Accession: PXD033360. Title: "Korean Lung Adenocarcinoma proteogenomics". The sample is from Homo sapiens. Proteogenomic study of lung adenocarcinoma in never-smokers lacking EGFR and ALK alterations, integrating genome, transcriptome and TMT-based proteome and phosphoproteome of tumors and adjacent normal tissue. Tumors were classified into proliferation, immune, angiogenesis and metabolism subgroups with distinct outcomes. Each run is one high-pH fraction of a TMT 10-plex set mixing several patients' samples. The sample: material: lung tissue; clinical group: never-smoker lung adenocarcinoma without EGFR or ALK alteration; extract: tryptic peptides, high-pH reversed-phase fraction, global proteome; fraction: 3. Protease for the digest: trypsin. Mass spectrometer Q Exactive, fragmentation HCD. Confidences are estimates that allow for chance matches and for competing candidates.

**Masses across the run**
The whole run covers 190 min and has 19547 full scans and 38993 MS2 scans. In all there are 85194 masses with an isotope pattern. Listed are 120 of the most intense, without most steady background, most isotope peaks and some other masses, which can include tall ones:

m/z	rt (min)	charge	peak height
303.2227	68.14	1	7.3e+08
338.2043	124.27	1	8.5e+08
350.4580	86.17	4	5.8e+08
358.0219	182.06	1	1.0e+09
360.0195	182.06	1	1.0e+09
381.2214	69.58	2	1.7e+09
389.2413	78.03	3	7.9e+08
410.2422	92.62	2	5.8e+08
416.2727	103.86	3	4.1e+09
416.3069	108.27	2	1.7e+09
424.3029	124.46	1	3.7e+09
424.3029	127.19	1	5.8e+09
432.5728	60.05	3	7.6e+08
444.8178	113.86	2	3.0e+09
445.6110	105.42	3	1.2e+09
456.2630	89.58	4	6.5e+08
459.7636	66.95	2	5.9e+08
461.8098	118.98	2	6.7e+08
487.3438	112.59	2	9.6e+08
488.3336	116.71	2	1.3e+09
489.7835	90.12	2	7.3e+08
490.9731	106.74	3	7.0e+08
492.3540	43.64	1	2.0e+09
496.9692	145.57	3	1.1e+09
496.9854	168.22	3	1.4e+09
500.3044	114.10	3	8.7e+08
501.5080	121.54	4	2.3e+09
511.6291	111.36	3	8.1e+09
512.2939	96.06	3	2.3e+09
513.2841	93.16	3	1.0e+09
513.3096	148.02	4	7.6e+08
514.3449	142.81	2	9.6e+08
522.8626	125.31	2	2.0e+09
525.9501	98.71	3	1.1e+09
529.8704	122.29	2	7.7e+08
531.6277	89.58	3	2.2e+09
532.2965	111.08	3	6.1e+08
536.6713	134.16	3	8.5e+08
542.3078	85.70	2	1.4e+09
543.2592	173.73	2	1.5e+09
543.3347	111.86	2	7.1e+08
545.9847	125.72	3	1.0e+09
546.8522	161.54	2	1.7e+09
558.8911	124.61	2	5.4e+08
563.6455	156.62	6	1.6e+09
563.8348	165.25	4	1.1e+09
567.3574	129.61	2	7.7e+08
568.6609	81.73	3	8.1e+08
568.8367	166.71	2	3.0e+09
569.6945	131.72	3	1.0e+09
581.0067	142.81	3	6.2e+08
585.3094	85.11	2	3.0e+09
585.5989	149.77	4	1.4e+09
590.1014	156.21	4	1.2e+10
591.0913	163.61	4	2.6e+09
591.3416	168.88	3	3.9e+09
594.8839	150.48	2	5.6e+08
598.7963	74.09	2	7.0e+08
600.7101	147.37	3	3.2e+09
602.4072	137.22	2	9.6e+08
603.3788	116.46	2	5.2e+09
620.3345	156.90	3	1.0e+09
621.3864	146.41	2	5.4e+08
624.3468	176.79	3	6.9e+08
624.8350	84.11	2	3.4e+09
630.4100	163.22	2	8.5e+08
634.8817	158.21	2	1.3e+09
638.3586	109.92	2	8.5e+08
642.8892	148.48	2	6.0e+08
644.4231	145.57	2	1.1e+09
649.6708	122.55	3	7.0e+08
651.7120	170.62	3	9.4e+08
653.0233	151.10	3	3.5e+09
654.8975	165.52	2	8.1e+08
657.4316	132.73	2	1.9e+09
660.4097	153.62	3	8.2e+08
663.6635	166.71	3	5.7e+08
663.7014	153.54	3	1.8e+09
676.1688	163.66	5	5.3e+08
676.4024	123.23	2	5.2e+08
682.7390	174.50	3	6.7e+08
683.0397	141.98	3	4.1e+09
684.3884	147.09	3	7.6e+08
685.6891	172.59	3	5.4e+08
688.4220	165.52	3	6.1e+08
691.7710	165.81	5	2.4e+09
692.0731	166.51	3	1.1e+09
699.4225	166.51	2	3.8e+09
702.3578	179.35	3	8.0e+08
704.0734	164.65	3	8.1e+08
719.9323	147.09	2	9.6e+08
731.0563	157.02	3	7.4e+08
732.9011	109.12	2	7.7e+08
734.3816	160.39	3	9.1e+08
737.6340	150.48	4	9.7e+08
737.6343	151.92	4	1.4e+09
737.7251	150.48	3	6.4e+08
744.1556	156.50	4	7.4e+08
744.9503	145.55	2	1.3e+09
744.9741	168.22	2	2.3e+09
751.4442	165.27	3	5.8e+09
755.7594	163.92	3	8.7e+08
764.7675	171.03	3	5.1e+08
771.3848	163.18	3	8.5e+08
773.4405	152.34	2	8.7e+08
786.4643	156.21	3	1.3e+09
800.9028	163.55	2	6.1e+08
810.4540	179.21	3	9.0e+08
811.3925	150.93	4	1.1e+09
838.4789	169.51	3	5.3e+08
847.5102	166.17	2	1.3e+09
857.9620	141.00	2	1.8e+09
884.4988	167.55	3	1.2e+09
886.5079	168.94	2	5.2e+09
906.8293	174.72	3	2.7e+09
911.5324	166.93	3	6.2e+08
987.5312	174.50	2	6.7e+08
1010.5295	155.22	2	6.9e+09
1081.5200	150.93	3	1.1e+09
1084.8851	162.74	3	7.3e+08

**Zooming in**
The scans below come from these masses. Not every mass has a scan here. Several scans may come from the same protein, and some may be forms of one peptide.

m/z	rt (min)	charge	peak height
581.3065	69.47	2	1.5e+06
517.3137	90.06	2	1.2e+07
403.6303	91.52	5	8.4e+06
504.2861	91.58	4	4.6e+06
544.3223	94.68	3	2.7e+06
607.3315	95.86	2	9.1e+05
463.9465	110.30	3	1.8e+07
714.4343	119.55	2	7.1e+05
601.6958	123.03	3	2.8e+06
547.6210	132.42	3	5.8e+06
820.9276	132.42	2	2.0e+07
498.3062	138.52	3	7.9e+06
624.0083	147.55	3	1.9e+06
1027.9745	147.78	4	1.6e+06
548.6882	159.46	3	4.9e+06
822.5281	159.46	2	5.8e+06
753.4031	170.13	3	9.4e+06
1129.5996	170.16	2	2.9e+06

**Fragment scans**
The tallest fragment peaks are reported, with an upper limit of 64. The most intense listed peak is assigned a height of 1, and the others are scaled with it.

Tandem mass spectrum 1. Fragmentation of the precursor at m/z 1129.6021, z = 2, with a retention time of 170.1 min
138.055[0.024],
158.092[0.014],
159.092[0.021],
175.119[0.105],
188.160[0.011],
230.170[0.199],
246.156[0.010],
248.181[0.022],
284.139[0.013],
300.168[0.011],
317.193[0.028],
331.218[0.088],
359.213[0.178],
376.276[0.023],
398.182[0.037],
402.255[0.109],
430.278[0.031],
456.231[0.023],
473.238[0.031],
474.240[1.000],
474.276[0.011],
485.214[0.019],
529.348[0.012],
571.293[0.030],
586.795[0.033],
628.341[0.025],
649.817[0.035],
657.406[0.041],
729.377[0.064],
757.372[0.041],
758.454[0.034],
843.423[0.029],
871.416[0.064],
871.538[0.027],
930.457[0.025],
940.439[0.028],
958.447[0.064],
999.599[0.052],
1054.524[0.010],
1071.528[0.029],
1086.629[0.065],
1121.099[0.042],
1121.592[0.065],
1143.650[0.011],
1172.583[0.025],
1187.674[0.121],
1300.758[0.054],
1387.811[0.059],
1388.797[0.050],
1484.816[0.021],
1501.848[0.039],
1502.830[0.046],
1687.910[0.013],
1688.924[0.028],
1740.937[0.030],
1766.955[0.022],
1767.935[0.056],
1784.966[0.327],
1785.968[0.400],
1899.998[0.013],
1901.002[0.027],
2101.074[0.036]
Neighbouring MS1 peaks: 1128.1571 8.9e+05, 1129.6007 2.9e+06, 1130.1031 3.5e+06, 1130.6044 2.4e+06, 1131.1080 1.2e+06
Putative peptide: [TMT6plex]-EDPWNSITSGALTGAVLAAR (99%)
Protein: Mitochondrial import inner membrane translocase subunit Tim17-B (TIMM17B, O60830)
Marked peaks: 158.092 y1-NH3, 159.092 W immonium, 175.119 y1, 230.170 tag ion, 246.156 y2, 284.139 int. PW, 300.168 y3-NH3, 317.193 y3, 331.218 a1, 359.213 b1, 398.182 int. PWN, 430.278 y4, 456.231 b2-H2O, 474.240 b2, 485.214 int. PWNS, 529.348 y5, 571.293 b3, 657.406 y7, 729.377 a4, 757.372 b4, 758.454 y8, 843.423 a5, 871.416 b5, 871.538 y9, 930.457 a6, 940.439 b6-H2O, 958.447 b6, 999.599 y11, 1071.528 b7, 1086.629 y12, 1121.099 prec-NH3(2+), 1121.592 prec-NH3(2+) iso1, 1172.583 b8, 1187.674 y13, 1300.758 y14, 1484.816 y16-NH3, 1501.848 y16, 1687.910 y17, 1766.955 y18-H2O, 1767.935 y18-NH3, 1784.966 y18, 1785.968 y18 iso1, 1899.998 y19, 1901.002 y19 iso1

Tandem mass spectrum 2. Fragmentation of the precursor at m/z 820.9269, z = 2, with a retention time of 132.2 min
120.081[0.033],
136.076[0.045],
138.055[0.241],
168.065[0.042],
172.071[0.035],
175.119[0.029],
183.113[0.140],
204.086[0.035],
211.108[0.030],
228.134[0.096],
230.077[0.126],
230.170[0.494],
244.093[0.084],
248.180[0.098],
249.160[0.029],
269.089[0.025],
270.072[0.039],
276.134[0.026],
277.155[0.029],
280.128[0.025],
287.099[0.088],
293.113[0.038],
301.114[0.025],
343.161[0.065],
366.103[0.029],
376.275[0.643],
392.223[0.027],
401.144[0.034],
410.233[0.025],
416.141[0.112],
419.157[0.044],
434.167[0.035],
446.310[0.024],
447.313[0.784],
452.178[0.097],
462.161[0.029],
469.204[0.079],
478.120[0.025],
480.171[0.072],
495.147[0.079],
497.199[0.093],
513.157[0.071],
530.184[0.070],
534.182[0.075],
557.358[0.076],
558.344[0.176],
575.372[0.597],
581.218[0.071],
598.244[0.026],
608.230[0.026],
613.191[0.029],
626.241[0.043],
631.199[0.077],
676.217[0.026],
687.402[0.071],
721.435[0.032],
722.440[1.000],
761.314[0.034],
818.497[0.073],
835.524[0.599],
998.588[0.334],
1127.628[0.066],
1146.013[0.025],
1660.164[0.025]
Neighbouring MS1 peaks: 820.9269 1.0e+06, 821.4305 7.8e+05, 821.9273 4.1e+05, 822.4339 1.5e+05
Putative peptide: LNDGNEYLFQAK[TMT6plex] (99%)
Protein: Spectrin beta chain, non-erythrocytic 1 (SPTBN1, Q01082)
Marked peaks: 120.081 F immonium, 136.076 Y immonium, 172.071 int. GN, 211.108 b2-NH3, 228.134 b2, 230.077 int. ND, 230.170 tag ion, 244.093 int. NE, 249.160 int. YL-CO, 276.134 int. FQ, 277.155 int. YL, 287.099 int. NDG, 293.113 int. EY, 301.114 int. GNE, 343.161 b3, 376.275 y1, 401.144 int. NDGN, 416.141 int. DGNE, 447.313 y2, 497.199 b5-NH3, 557.358 y3-H2O, 558.344 y3-NH3, 575.372 y3, 626.241 b6-NH3, 722.440 y4, 818.497 y5-NH3, 835.524 y5, 998.588 y6, 1127.628 y7

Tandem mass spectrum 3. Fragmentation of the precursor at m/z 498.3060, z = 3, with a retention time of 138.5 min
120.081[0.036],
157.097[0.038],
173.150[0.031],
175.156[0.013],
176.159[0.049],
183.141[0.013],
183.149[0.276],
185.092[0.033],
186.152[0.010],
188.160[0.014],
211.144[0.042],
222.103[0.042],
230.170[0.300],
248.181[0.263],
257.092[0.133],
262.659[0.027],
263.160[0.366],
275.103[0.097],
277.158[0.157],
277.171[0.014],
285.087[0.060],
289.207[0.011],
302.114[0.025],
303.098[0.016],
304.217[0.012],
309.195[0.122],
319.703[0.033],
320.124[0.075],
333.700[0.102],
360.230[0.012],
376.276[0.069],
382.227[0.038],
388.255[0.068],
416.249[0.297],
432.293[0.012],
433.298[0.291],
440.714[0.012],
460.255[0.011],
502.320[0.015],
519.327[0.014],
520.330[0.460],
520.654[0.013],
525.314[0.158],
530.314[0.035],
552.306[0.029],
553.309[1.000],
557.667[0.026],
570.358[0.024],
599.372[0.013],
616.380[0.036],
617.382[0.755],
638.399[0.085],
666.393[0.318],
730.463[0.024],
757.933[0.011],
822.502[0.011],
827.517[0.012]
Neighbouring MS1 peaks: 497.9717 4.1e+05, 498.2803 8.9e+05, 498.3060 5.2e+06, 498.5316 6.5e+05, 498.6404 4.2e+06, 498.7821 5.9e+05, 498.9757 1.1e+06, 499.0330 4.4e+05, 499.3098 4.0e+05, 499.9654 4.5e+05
Putative peptide: [TMT6plex]-WHIPIPSGK[TMT6plex] (99%)
Protein: Transmembrane protein 87A (TMEM87A, Q8NBN3)
Marked peaks: 157.097 int. PS-CO, 183.149 int. IP-CO, 185.092 int. PS, 211.144 int. IP, 230.170 tag ion, 277.158 b2(2+), 309.195 y4(2+), 333.700 b3(2+), 376.276 y1, 382.227 b4(2+), 388.255 a1, 416.249 b1, 433.298 y2, 502.320 y3-H2O, 520.330 y3, 525.314 a2, 553.309 b2, 599.372 y4-H2O, 617.382 y4, 638.399 a3, 666.393 b3, 730.463 y5, 827.517 y6

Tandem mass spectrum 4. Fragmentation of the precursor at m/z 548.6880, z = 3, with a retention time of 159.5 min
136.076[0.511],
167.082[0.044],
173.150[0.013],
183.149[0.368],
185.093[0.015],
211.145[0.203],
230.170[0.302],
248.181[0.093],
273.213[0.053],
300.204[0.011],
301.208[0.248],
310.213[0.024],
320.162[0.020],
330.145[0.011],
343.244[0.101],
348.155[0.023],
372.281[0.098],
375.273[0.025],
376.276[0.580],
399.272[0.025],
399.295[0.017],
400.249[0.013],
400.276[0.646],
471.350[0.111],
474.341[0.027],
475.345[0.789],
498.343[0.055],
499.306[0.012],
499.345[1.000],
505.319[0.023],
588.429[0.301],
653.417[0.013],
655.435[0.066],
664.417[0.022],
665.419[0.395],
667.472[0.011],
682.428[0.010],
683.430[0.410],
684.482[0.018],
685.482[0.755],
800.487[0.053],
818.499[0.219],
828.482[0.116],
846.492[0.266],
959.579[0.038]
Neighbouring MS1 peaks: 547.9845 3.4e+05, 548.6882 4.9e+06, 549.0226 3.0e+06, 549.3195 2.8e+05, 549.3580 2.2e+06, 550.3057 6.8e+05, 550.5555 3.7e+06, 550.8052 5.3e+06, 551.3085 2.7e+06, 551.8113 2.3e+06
Putative peptide: [TMT6plex]-AVVPSYIPLVK[TMT6plex] (99%)
Protein: Oxygen-dependent coproporphyrinogen-III oxidase, mitochondrial (CPOX, P36551)
Marked peaks: 136.076 Y immonium, 167.082 int. PS-H2O, 183.149 int. IP-CO, 185.093 int. PS, 211.145 int. IP, 230.170 tag ion, 273.213 a1, 301.208 b1, 310.213 int. PLV, 330.145 int. PSY-H2O, 343.244 y4(2+), 348.155 int. PSY, 372.281 a2, 376.276 y1, 400.276 b2, 471.350 a3, 475.345 y2, 499.345 b3, 588.429 y3, 655.435 a5, 665.419 b5-H2O, 667.472 y4-H2O, 683.430 b5, 685.482 y4, 818.499 a6, 828.482 b6-H2O, 846.492 b6, 959.579 b7

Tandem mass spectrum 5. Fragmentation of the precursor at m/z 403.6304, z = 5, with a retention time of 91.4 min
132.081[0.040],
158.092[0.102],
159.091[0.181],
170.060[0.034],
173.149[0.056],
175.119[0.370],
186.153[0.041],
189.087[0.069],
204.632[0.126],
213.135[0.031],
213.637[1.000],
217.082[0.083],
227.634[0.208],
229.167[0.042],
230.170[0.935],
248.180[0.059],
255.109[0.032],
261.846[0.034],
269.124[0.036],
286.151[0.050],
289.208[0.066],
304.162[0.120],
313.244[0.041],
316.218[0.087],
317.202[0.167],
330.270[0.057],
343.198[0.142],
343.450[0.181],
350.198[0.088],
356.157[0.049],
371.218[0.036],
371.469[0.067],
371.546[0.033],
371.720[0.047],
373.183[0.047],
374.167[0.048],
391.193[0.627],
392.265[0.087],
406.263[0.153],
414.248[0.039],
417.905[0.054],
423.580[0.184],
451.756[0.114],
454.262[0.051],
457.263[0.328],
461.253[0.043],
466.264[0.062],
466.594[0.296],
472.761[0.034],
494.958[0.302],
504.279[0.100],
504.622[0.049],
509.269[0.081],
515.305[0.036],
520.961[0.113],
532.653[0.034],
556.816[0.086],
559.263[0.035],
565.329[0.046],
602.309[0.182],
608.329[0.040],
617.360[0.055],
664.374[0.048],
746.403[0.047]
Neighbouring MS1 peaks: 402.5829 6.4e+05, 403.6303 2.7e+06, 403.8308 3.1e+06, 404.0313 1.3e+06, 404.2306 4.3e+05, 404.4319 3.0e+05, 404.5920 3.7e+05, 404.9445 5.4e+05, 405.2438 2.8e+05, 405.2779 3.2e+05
Putative peptide: [TMT6plex]-SHK[TMT6plex]WDRELISER (99%)
Protein: Hemopexin (HPX, P02790)
Marked peaks: 158.092 y1-NH3, 159.091 W immonium, 175.119 y1, 189.087 int. SE-CO, 217.082 int. SE, 227.634 b2(2+), 230.170 tag ion, 286.151 y2-H2O, 289.208 a1, 304.162 y2, 317.202 b1, 371.546 b5(3+), 373.183 y3-H2O, 374.167 y3-NH3, 391.193 y3, 406.263 b3(2+), 423.580 b6(3+), 451.756 y7(2+), 454.262 b2, 466.594 b7(3+), 504.279 y4, 509.269 y8(2+), 520.961 y10(3+), 556.816 b5(2+), 602.309 y9(2+), 617.360 y5, 746.403 y6

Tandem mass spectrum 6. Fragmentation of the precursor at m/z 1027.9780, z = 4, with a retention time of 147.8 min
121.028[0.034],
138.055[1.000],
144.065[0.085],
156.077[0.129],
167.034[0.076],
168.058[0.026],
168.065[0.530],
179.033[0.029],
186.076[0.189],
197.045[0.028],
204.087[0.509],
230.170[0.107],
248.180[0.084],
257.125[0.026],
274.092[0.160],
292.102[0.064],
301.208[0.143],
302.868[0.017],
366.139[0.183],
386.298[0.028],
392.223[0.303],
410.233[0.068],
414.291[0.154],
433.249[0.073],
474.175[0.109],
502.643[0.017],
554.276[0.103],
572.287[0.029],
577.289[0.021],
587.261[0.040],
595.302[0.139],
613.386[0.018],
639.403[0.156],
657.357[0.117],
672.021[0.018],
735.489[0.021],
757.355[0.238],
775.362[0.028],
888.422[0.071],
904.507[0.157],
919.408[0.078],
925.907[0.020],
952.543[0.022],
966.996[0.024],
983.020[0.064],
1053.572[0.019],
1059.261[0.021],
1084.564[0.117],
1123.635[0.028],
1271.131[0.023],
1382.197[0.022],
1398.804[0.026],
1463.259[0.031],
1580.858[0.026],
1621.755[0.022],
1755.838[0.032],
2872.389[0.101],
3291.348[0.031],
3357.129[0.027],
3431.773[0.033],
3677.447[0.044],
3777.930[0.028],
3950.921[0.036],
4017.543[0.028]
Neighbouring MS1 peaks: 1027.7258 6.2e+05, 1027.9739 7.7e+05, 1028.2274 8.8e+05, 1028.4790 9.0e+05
Putative peptide: [TMT6plex]-ALPQPQNVTSLLGC[Carbamidomethyl]TH with an N-glycan of about 2143 Da, composition not settled, taking the precursor as the M+1 isotope peak (90%)
Protein: Hemopexin (HPX, P02790)
Marked peaks: 138.055 ox HexNAc fragment, 144.065 ox HexNAc fragment, 156.077 y1, 168.065 ox HexNAc-2H2O, 186.076 ox HexNAc-H2O, 204.087 ox HexNAc, 230.170 tag ion, 257.125 y2, 301.208 b1, 366.139 ox HexHexNAc, 386.298 a2, 414.291 b2, 474.175 y4, 587.261 y5, 639.403 b4, 888.422 y8, 983.020 Y0(2+), 1084.564 Y1(2+)

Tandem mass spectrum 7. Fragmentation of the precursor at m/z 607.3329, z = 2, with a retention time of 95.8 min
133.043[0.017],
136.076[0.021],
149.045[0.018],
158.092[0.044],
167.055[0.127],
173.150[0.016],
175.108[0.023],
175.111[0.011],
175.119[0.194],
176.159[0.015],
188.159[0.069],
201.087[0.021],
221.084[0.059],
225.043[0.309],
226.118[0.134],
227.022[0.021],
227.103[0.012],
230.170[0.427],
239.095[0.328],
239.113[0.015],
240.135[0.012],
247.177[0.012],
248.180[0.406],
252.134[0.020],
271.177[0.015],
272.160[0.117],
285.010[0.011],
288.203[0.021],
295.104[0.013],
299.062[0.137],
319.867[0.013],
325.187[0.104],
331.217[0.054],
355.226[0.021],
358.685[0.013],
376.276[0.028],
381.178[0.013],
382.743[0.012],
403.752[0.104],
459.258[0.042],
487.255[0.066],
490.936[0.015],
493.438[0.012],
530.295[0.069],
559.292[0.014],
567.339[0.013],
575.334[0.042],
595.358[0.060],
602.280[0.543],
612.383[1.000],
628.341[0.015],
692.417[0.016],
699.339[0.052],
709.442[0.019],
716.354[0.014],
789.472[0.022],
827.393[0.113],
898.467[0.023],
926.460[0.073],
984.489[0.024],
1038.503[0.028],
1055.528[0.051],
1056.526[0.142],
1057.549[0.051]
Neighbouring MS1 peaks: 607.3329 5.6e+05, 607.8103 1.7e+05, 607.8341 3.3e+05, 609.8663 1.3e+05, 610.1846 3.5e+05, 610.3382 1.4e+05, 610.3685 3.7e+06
Putative peptide: [TMT6plex]-PC[Carbamidomethyl]DPQVIR (99%)
Protein: Spectrin beta chain, non-erythrocytic 1 (SPTBN1, Q01082)
Marked peaks: 133.043 C(cam) immonium, 158.092 y1-NH3, 175.119 y1, 226.118 int. PQ, 230.170 tag ion, 271.177 y2-NH3, 288.203 y2, 325.187 int. PQV, 459.258 a2, 487.255 b2, 595.358 y5-NH3, 602.280 b3, 612.383 y5, 699.339 b4, 827.393 b5, 898.467 a6, 926.460 b6

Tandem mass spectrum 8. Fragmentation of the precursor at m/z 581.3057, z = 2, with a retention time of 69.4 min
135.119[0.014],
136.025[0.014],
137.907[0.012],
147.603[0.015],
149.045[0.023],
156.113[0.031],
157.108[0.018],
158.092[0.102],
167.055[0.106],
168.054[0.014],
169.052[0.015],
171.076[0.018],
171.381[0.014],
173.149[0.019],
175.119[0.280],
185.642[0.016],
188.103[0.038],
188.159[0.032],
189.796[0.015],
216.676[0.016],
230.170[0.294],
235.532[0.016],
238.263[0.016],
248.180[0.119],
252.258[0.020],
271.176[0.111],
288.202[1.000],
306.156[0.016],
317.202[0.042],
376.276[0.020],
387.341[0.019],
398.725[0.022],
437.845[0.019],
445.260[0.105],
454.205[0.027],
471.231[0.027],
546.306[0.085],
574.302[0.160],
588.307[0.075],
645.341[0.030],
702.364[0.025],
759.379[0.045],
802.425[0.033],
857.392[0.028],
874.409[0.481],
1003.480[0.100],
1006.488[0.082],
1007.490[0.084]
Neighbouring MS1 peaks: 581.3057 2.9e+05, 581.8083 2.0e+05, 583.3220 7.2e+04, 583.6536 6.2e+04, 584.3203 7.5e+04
Putative peptide: [TMT6plex]-SQEAGGDLR (99%)
Protein: Integrin alpha-3 (ITGA3, P26006)
Marked peaks: 157.108 y1-H2O, 158.092 y1-NH3, 175.119 y1, 230.170 tag ion, 271.176 y2-NH3, 288.202 y2, 317.202 b1, 445.260 b2, 546.306 a3, 574.302 b3, 588.307 y6, 645.341 b4, 702.364 b5, 759.379 b6, 874.409 b7

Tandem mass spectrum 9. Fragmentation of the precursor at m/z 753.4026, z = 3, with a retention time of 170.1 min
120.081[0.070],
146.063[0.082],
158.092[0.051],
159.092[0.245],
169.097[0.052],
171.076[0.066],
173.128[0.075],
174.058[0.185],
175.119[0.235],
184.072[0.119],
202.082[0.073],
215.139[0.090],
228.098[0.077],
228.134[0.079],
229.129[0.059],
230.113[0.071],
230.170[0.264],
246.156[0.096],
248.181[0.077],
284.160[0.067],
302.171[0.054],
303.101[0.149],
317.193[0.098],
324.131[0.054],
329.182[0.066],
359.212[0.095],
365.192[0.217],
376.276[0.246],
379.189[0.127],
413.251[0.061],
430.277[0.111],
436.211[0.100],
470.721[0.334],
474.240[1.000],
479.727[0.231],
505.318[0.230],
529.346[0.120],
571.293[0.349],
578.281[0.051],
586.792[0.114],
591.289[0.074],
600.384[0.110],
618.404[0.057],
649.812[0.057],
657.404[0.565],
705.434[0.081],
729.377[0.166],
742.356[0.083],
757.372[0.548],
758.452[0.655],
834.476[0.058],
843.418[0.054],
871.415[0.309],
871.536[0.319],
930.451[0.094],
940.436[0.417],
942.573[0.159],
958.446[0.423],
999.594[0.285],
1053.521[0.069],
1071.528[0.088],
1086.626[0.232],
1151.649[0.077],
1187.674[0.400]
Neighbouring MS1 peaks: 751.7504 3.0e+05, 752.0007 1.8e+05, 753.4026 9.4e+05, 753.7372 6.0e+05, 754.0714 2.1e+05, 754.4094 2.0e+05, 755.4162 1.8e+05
The same neutral mass as scan 1, at another charge and at about the same time. Shared peaks include scan 1's y4, y5, y7, y8, y9, y11, y12 and y13.
Putative peptide: [TMT6plex]-EDPWNSITSGALTGAVLAAR (99%)
Protein: Mitochondrial import inner membrane translocase subunit Tim17-B (TIMM17B, O60830)
Marked peaks: 158.092 y1-NH3, 159.092 W immonium, 175.119 y1, 184.072 int. NS-H2O, 202.082 int. NS, 215.139 int. IT, 228.134 int. GAV, 229.129 y2-NH3, 230.113 int. TGA, 230.170 tag ion, 246.156 y2, 284.160 int. SIT-H2O, 302.171 int. SIT, 317.193 y3, 329.182 int. SGAL, 359.212 b1, 413.251 y4-NH3, 430.277 y4, 474.240 b2, 529.346 y5, 571.293 b3, 600.384 y6, 657.404 y7, 729.377 a4, 757.372 b4, 758.452 y8, 843.418 a5, 871.415 b5, 871.536 y9, 930.451 a6, 940.436 b6-H2O, 942.573 y10, 958.446 b6, 999.594 y11, 1053.521 b7-H2O, 1071.528 b7, 1086.626 y12, 1187.674 y13

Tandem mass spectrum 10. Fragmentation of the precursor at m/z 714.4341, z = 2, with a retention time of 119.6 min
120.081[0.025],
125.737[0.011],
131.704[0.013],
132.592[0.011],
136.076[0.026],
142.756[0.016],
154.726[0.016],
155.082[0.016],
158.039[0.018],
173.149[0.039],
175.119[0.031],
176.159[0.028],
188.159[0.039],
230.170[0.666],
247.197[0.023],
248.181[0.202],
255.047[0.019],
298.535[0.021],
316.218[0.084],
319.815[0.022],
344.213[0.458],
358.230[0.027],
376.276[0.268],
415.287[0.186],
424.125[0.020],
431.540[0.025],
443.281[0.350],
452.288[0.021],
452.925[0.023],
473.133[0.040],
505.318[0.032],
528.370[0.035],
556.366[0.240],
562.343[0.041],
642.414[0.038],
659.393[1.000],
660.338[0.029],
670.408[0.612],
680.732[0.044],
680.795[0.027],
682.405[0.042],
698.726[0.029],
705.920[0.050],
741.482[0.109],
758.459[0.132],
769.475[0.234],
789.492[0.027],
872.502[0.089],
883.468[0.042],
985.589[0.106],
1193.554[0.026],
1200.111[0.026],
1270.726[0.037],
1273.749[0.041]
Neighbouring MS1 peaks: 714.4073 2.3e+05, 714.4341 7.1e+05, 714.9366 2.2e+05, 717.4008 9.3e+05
Putative peptide: [TMT6plex]-NVINVPGEK[TMT6plex] (99%)
Protein: Apoptosis-stimulating of p53 protein 1 (PPP1R13B, Q96KQ4)
Marked peaks: 155.082 int. PG, 230.170 tag ion, 316.218 a1, 344.213 b1, 376.276 y1, 415.287 a2, 443.281 b2, 505.318 y2, 528.370 a3, 556.366 b3, 562.343 y3, 642.414 a4, 659.393 y4, 670.408 b4, 705.920 prec-NH3(2+), 741.482 a5, 758.459 y5, 769.475 b5, 872.502 y6, 985.589 y7

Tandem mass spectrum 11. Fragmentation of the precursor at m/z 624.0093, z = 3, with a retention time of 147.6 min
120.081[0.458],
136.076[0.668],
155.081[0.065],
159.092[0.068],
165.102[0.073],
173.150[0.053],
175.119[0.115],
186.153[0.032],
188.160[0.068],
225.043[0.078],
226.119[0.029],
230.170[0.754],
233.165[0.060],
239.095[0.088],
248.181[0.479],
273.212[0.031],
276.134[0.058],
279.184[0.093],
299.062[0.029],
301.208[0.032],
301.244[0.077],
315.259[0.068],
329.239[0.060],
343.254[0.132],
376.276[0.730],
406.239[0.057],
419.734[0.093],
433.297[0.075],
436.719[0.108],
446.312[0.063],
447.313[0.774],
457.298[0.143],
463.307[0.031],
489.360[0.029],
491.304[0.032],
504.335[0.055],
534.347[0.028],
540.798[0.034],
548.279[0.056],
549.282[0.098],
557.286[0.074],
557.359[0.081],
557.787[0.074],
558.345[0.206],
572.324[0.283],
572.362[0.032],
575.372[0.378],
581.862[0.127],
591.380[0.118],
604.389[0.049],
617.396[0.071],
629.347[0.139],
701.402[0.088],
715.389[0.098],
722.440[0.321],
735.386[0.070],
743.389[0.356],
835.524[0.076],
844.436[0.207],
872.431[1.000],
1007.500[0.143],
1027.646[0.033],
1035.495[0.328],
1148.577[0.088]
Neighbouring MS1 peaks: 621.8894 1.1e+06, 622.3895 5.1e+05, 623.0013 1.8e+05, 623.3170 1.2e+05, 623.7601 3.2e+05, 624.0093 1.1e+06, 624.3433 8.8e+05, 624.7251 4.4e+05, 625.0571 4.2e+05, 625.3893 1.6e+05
Against scan 2, the neutral mass is about 229.17 Da heavier. The peaks in common include that scan's y1, y2, y3, y4 and y5. Moved by the same mass: scan 2's b2 to 457.298, b3 to 572.324.
Putative peptide: [TMT6plex]-LNDGNEYLFQAK[TMT6plex] (99%)
Protein: Spectrin beta chain, non-erythrocytic 1 (SPTBN1, Q01082)
Marked peaks: 120.081 F immonium, 136.076 Y immonium, 230.170 tag ion, 276.134 int. FQ, 315.259 a1, 343.254 b1, 376.276 y1, 447.313 y2, 457.298 b2, 557.359 y3-H2O, 558.345 y3-NH3, 572.324 b3, 575.372 y3, 629.347 b4, 715.389 a5, 722.440 y4, 743.389 b5, 835.524 y5, 844.436 a6, 872.431 b6, 1007.500 a7, 1035.495 b7, 1148.577 b8

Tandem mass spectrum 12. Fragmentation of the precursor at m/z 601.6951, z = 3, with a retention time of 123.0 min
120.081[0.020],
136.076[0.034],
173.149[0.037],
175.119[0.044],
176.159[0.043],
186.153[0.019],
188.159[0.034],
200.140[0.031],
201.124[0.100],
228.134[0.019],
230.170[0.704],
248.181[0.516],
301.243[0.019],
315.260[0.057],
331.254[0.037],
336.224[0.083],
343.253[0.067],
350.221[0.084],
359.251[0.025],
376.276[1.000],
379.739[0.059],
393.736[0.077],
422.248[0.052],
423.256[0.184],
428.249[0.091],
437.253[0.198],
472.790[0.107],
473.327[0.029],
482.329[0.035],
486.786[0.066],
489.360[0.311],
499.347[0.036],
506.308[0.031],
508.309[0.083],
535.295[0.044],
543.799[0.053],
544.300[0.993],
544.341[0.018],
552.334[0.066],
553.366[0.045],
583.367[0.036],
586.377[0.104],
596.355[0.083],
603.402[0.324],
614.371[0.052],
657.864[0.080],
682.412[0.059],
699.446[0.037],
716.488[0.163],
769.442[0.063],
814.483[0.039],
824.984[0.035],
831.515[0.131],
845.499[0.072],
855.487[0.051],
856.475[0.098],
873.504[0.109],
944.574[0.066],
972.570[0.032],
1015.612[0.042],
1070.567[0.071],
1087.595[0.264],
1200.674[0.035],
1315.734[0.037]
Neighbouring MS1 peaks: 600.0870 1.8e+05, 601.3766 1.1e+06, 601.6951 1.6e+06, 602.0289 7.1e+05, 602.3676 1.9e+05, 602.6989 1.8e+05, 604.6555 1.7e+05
Putative peptide: [TMT6plex]-RLAESSVDLNLK[TMT6plex] (99%)
Protein: Ubiquitin-like modifier-activating enzyme ATG7 (ATG7, O95352)
Marked peaks: 200.140 int. LN-CO, 228.134 int. LN, 230.170 tag ion, 350.221 b4(2+), 359.251 y1-NH3, 376.276 y1, 393.736 b5(2+), 428.249 b6-H2O(2+), 437.253 b6(2+), 482.329 b2-NH3, 486.786 b7(2+), 489.360 y2, 535.295 b8-H2O(2+), 544.300 b8(2+), 553.366 b3-NH3, 586.377 y3-NH3, 603.402 y3, 657.864 b10(2+), 682.412 b4-NH3, 716.488 y4, 769.442 b5-NH3, 814.483 y5-NH3, 831.515 y5, 845.499 a6, 855.487 b6-H2O, 856.475 b6-NH3, 873.504 b6, 944.574 a7, 972.570 b7, 1070.567 b8-NH3, 1087.595 b8, 1200.674 b9

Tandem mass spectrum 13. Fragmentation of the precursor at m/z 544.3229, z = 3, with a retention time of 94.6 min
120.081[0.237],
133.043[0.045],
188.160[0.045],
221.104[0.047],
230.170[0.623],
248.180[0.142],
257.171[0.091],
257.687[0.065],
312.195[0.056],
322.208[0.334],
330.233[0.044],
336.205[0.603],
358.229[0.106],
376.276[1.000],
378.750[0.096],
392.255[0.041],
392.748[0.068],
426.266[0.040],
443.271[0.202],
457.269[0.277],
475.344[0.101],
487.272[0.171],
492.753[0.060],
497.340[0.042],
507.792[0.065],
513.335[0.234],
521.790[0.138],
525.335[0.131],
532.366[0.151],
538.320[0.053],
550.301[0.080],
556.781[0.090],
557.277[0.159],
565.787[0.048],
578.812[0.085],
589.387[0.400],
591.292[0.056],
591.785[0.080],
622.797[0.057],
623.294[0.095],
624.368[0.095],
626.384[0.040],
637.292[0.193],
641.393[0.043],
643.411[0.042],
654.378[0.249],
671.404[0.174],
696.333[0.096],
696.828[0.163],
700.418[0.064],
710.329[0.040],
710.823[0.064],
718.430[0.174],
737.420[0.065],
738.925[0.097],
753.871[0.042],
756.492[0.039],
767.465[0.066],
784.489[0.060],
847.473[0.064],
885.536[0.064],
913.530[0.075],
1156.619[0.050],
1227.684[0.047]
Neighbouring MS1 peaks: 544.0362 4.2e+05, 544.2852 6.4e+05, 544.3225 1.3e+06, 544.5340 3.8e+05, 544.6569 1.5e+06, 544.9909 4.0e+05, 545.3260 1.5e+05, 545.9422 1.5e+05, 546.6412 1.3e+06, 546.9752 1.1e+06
Putative peptide: [TMT6plex]-RGVEIEEGGVK[TMT6plex] (99%)
Protein: Septin-1 (SEPTIN1, Q8WYJ6)
Marked peaks: 230.170 tag ion, 336.205 b4(2+), 376.276 y1, 392.748 b5(2+), 426.266 b2-NH3, 457.269 b6(2+), 475.344 y2, 521.790 b7(2+), 525.335 b3-NH3, 532.366 y3, 538.320 prec-H2O(3+), 550.301 b8(2+), 578.812 b9(2+), 589.387 y4, 643.411 a4, 654.378 b4-NH3, 671.404 b4, 700.418 y5-H2O, 718.430 y5, 756.492 a5, 767.465 b5-NH3, 784.489 b5, 847.473 y6, 885.536 a6, 913.530 b6, 1156.619 b9, 1227.684 y10-H2O

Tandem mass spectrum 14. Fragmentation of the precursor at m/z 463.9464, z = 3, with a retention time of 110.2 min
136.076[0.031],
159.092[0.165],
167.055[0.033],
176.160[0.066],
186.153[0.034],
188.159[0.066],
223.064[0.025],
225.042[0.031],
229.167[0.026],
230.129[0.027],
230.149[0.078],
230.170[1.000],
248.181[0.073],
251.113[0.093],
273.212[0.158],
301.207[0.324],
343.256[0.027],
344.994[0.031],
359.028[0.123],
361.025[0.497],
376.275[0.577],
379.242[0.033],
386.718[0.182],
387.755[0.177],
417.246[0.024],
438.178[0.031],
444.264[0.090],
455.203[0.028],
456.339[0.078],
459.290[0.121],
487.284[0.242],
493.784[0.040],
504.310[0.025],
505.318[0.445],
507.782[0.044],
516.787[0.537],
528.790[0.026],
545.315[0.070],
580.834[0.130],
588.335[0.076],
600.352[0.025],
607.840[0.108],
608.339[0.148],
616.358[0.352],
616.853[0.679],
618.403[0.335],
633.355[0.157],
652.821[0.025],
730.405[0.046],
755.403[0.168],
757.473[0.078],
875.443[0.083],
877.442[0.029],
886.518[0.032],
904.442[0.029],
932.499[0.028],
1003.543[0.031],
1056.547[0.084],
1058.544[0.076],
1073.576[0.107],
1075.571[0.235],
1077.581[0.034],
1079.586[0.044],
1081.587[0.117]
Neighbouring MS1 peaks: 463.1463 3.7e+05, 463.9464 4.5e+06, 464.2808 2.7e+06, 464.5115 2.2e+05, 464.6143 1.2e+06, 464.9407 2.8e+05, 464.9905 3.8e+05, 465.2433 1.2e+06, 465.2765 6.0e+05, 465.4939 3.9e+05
Putative peptide: [TMT6plex]-AWERLEK[TMT6plex] (99%)
Protein: Spectrin beta chain, non-erythrocytic 1 (SPTBN1, Q01082) (or a close relative)
Marked peaks: 159.092 W immonium, 230.170 tag ion, 273.212 a1, 301.207 b1, 376.275 y1, 379.242 y4-NH3(2+), 386.718 b4(2+), 387.755 y4(2+), 459.290 a2, 487.284 b2, 505.318 y2, 507.782 b6(2+), 545.315 y6(2+), 588.335 a3, 618.403 y3, 755.403 b4-NH3, 757.473 y4-NH3, 886.518 y5-NH3

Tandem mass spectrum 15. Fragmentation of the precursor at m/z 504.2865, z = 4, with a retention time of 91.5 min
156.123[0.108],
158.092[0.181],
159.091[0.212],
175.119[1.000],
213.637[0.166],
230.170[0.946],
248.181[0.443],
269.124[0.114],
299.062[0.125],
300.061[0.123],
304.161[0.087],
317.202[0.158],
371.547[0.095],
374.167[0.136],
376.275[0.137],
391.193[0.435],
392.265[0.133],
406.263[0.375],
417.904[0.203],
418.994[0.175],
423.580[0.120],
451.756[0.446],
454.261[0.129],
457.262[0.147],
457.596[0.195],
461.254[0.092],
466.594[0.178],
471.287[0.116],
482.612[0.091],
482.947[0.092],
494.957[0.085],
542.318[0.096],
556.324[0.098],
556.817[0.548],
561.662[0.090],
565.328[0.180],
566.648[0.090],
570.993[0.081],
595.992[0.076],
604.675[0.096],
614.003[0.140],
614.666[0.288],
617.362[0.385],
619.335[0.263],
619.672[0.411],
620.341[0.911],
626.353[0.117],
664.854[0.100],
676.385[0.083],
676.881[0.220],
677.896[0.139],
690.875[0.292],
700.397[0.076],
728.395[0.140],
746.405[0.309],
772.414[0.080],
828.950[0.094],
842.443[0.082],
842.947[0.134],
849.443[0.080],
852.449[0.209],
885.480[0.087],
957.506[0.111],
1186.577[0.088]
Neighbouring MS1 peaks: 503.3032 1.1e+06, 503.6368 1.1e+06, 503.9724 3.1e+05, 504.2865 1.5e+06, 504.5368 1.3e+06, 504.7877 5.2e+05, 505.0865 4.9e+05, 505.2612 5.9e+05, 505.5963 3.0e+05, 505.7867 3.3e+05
The same neutral mass as scan 5, in a different charge state and at about the same time. Recurring here: scan 5's b6(3+), b7(3+), y1, y2, y3, y5, y6 and y7(2+).
Putative peptide: [TMT6plex]-SHK[TMT6plex]WDRELISER (99%)
Protein: Hemopexin (HPX, P02790)
Marked peaks: 158.092 y1-NH3, 159.091 W immonium, 175.119 y1, 230.170 tag ion, 304.161 y2, 317.202 b1, 371.547 b5(3+), 374.167 y3-NH3, 391.193 y3, 406.263 b3(2+), 423.580 b6(3+), 451.756 y7(2+), 454.261 b2, 466.594 b7(3+), 556.817 b5(2+), 566.648 y11(3+), 570.993 b10(3+), 614.003 b11(3+), 617.362 y5, 626.353 b6-NH3(2+), 690.875 b7-NH3(2+), 728.395 y6-H2O, 746.405 y6, 885.480 y7-NH3, 1186.577 y9-NH3

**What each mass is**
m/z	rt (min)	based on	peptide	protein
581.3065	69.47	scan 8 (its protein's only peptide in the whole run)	[TMT6plex]-SQEAGGDLR	ITGA3 (rests on one peptide)
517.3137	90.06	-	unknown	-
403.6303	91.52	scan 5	[TMT6plex]-SHK[TMT6plex]WDRELISER	HPX
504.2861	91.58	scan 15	[TMT6plex]-SHK[TMT6plex]WDRELISER	HPX
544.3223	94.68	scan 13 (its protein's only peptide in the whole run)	[TMT6plex]-RGVEIEEGGVK[TMT6plex]	SEPTIN1 (rests on one peptide)
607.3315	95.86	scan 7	[TMT6plex]-PC[Carbamidomethyl]DPQVIR	SPTBN1
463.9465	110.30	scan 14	[TMT6plex]-AWERLEK[TMT6plex]	SPTBN1 (or a close relative)
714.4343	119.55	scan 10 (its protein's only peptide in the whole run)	[TMT6plex]-NVINVPGEK[TMT6plex]	PPP1R13B (rests on one peptide)
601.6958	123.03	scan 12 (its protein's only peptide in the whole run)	[TMT6plex]-RLAESSVDLNLK[TMT6plex]	ATG7 (rests on one peptide)
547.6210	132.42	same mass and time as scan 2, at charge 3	LNDGNEYLFQAK[TMT6plex]	SPTBN1
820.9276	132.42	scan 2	LNDGNEYLFQAK[TMT6plex]	SPTBN1
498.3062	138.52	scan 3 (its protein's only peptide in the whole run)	[TMT6plex]-WHIPIPSGK[TMT6plex]	TMEM87A (rests on one peptide)
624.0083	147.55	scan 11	[TMT6plex]-LNDGNEYLFQAK[TMT6plex]	SPTBN1
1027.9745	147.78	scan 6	[TMT6plex]-ALPQPQNVTSLLGC[Carbamidomethyl]TH plus an N-glycan near 2143 Da; its composition is open, taking the precursor as the M+1 isotope peak	HPX
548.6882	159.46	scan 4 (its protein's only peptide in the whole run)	[TMT6plex]-AVVPSYIPLVK[TMT6plex]	CPOX (rests on one peptide)
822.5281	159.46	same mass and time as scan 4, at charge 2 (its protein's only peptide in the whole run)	[TMT6plex]-AVVPSYIPLVK[TMT6plex]	CPOX (rests on one peptide)
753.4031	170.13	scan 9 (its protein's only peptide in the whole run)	[TMT6plex]-EDPWNSITSGALTGAVLAAR	TIMM17B (rests on one peptide)
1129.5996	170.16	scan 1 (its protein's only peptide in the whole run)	[TMT6plex]-EDPWNSITSGALTGAVLAAR	TIMM17B (rests on one peptide)

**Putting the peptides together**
- Scans 2, 7, 11 and 14: 3 peptides of Spectrin beta chain, non-erythrocytic 1 (SPTBN1, Q01082). These scans cover residues 395-401, 603-610 and 2279-2290 of its 2364 residues. 1 of the peptides could also come from a close relative.
- Scans 5, 6 and 15: 2 peptides of Hemopexin (HPX, P02790). These scans cover residues 78-89 and 447-462 of its 462 residues.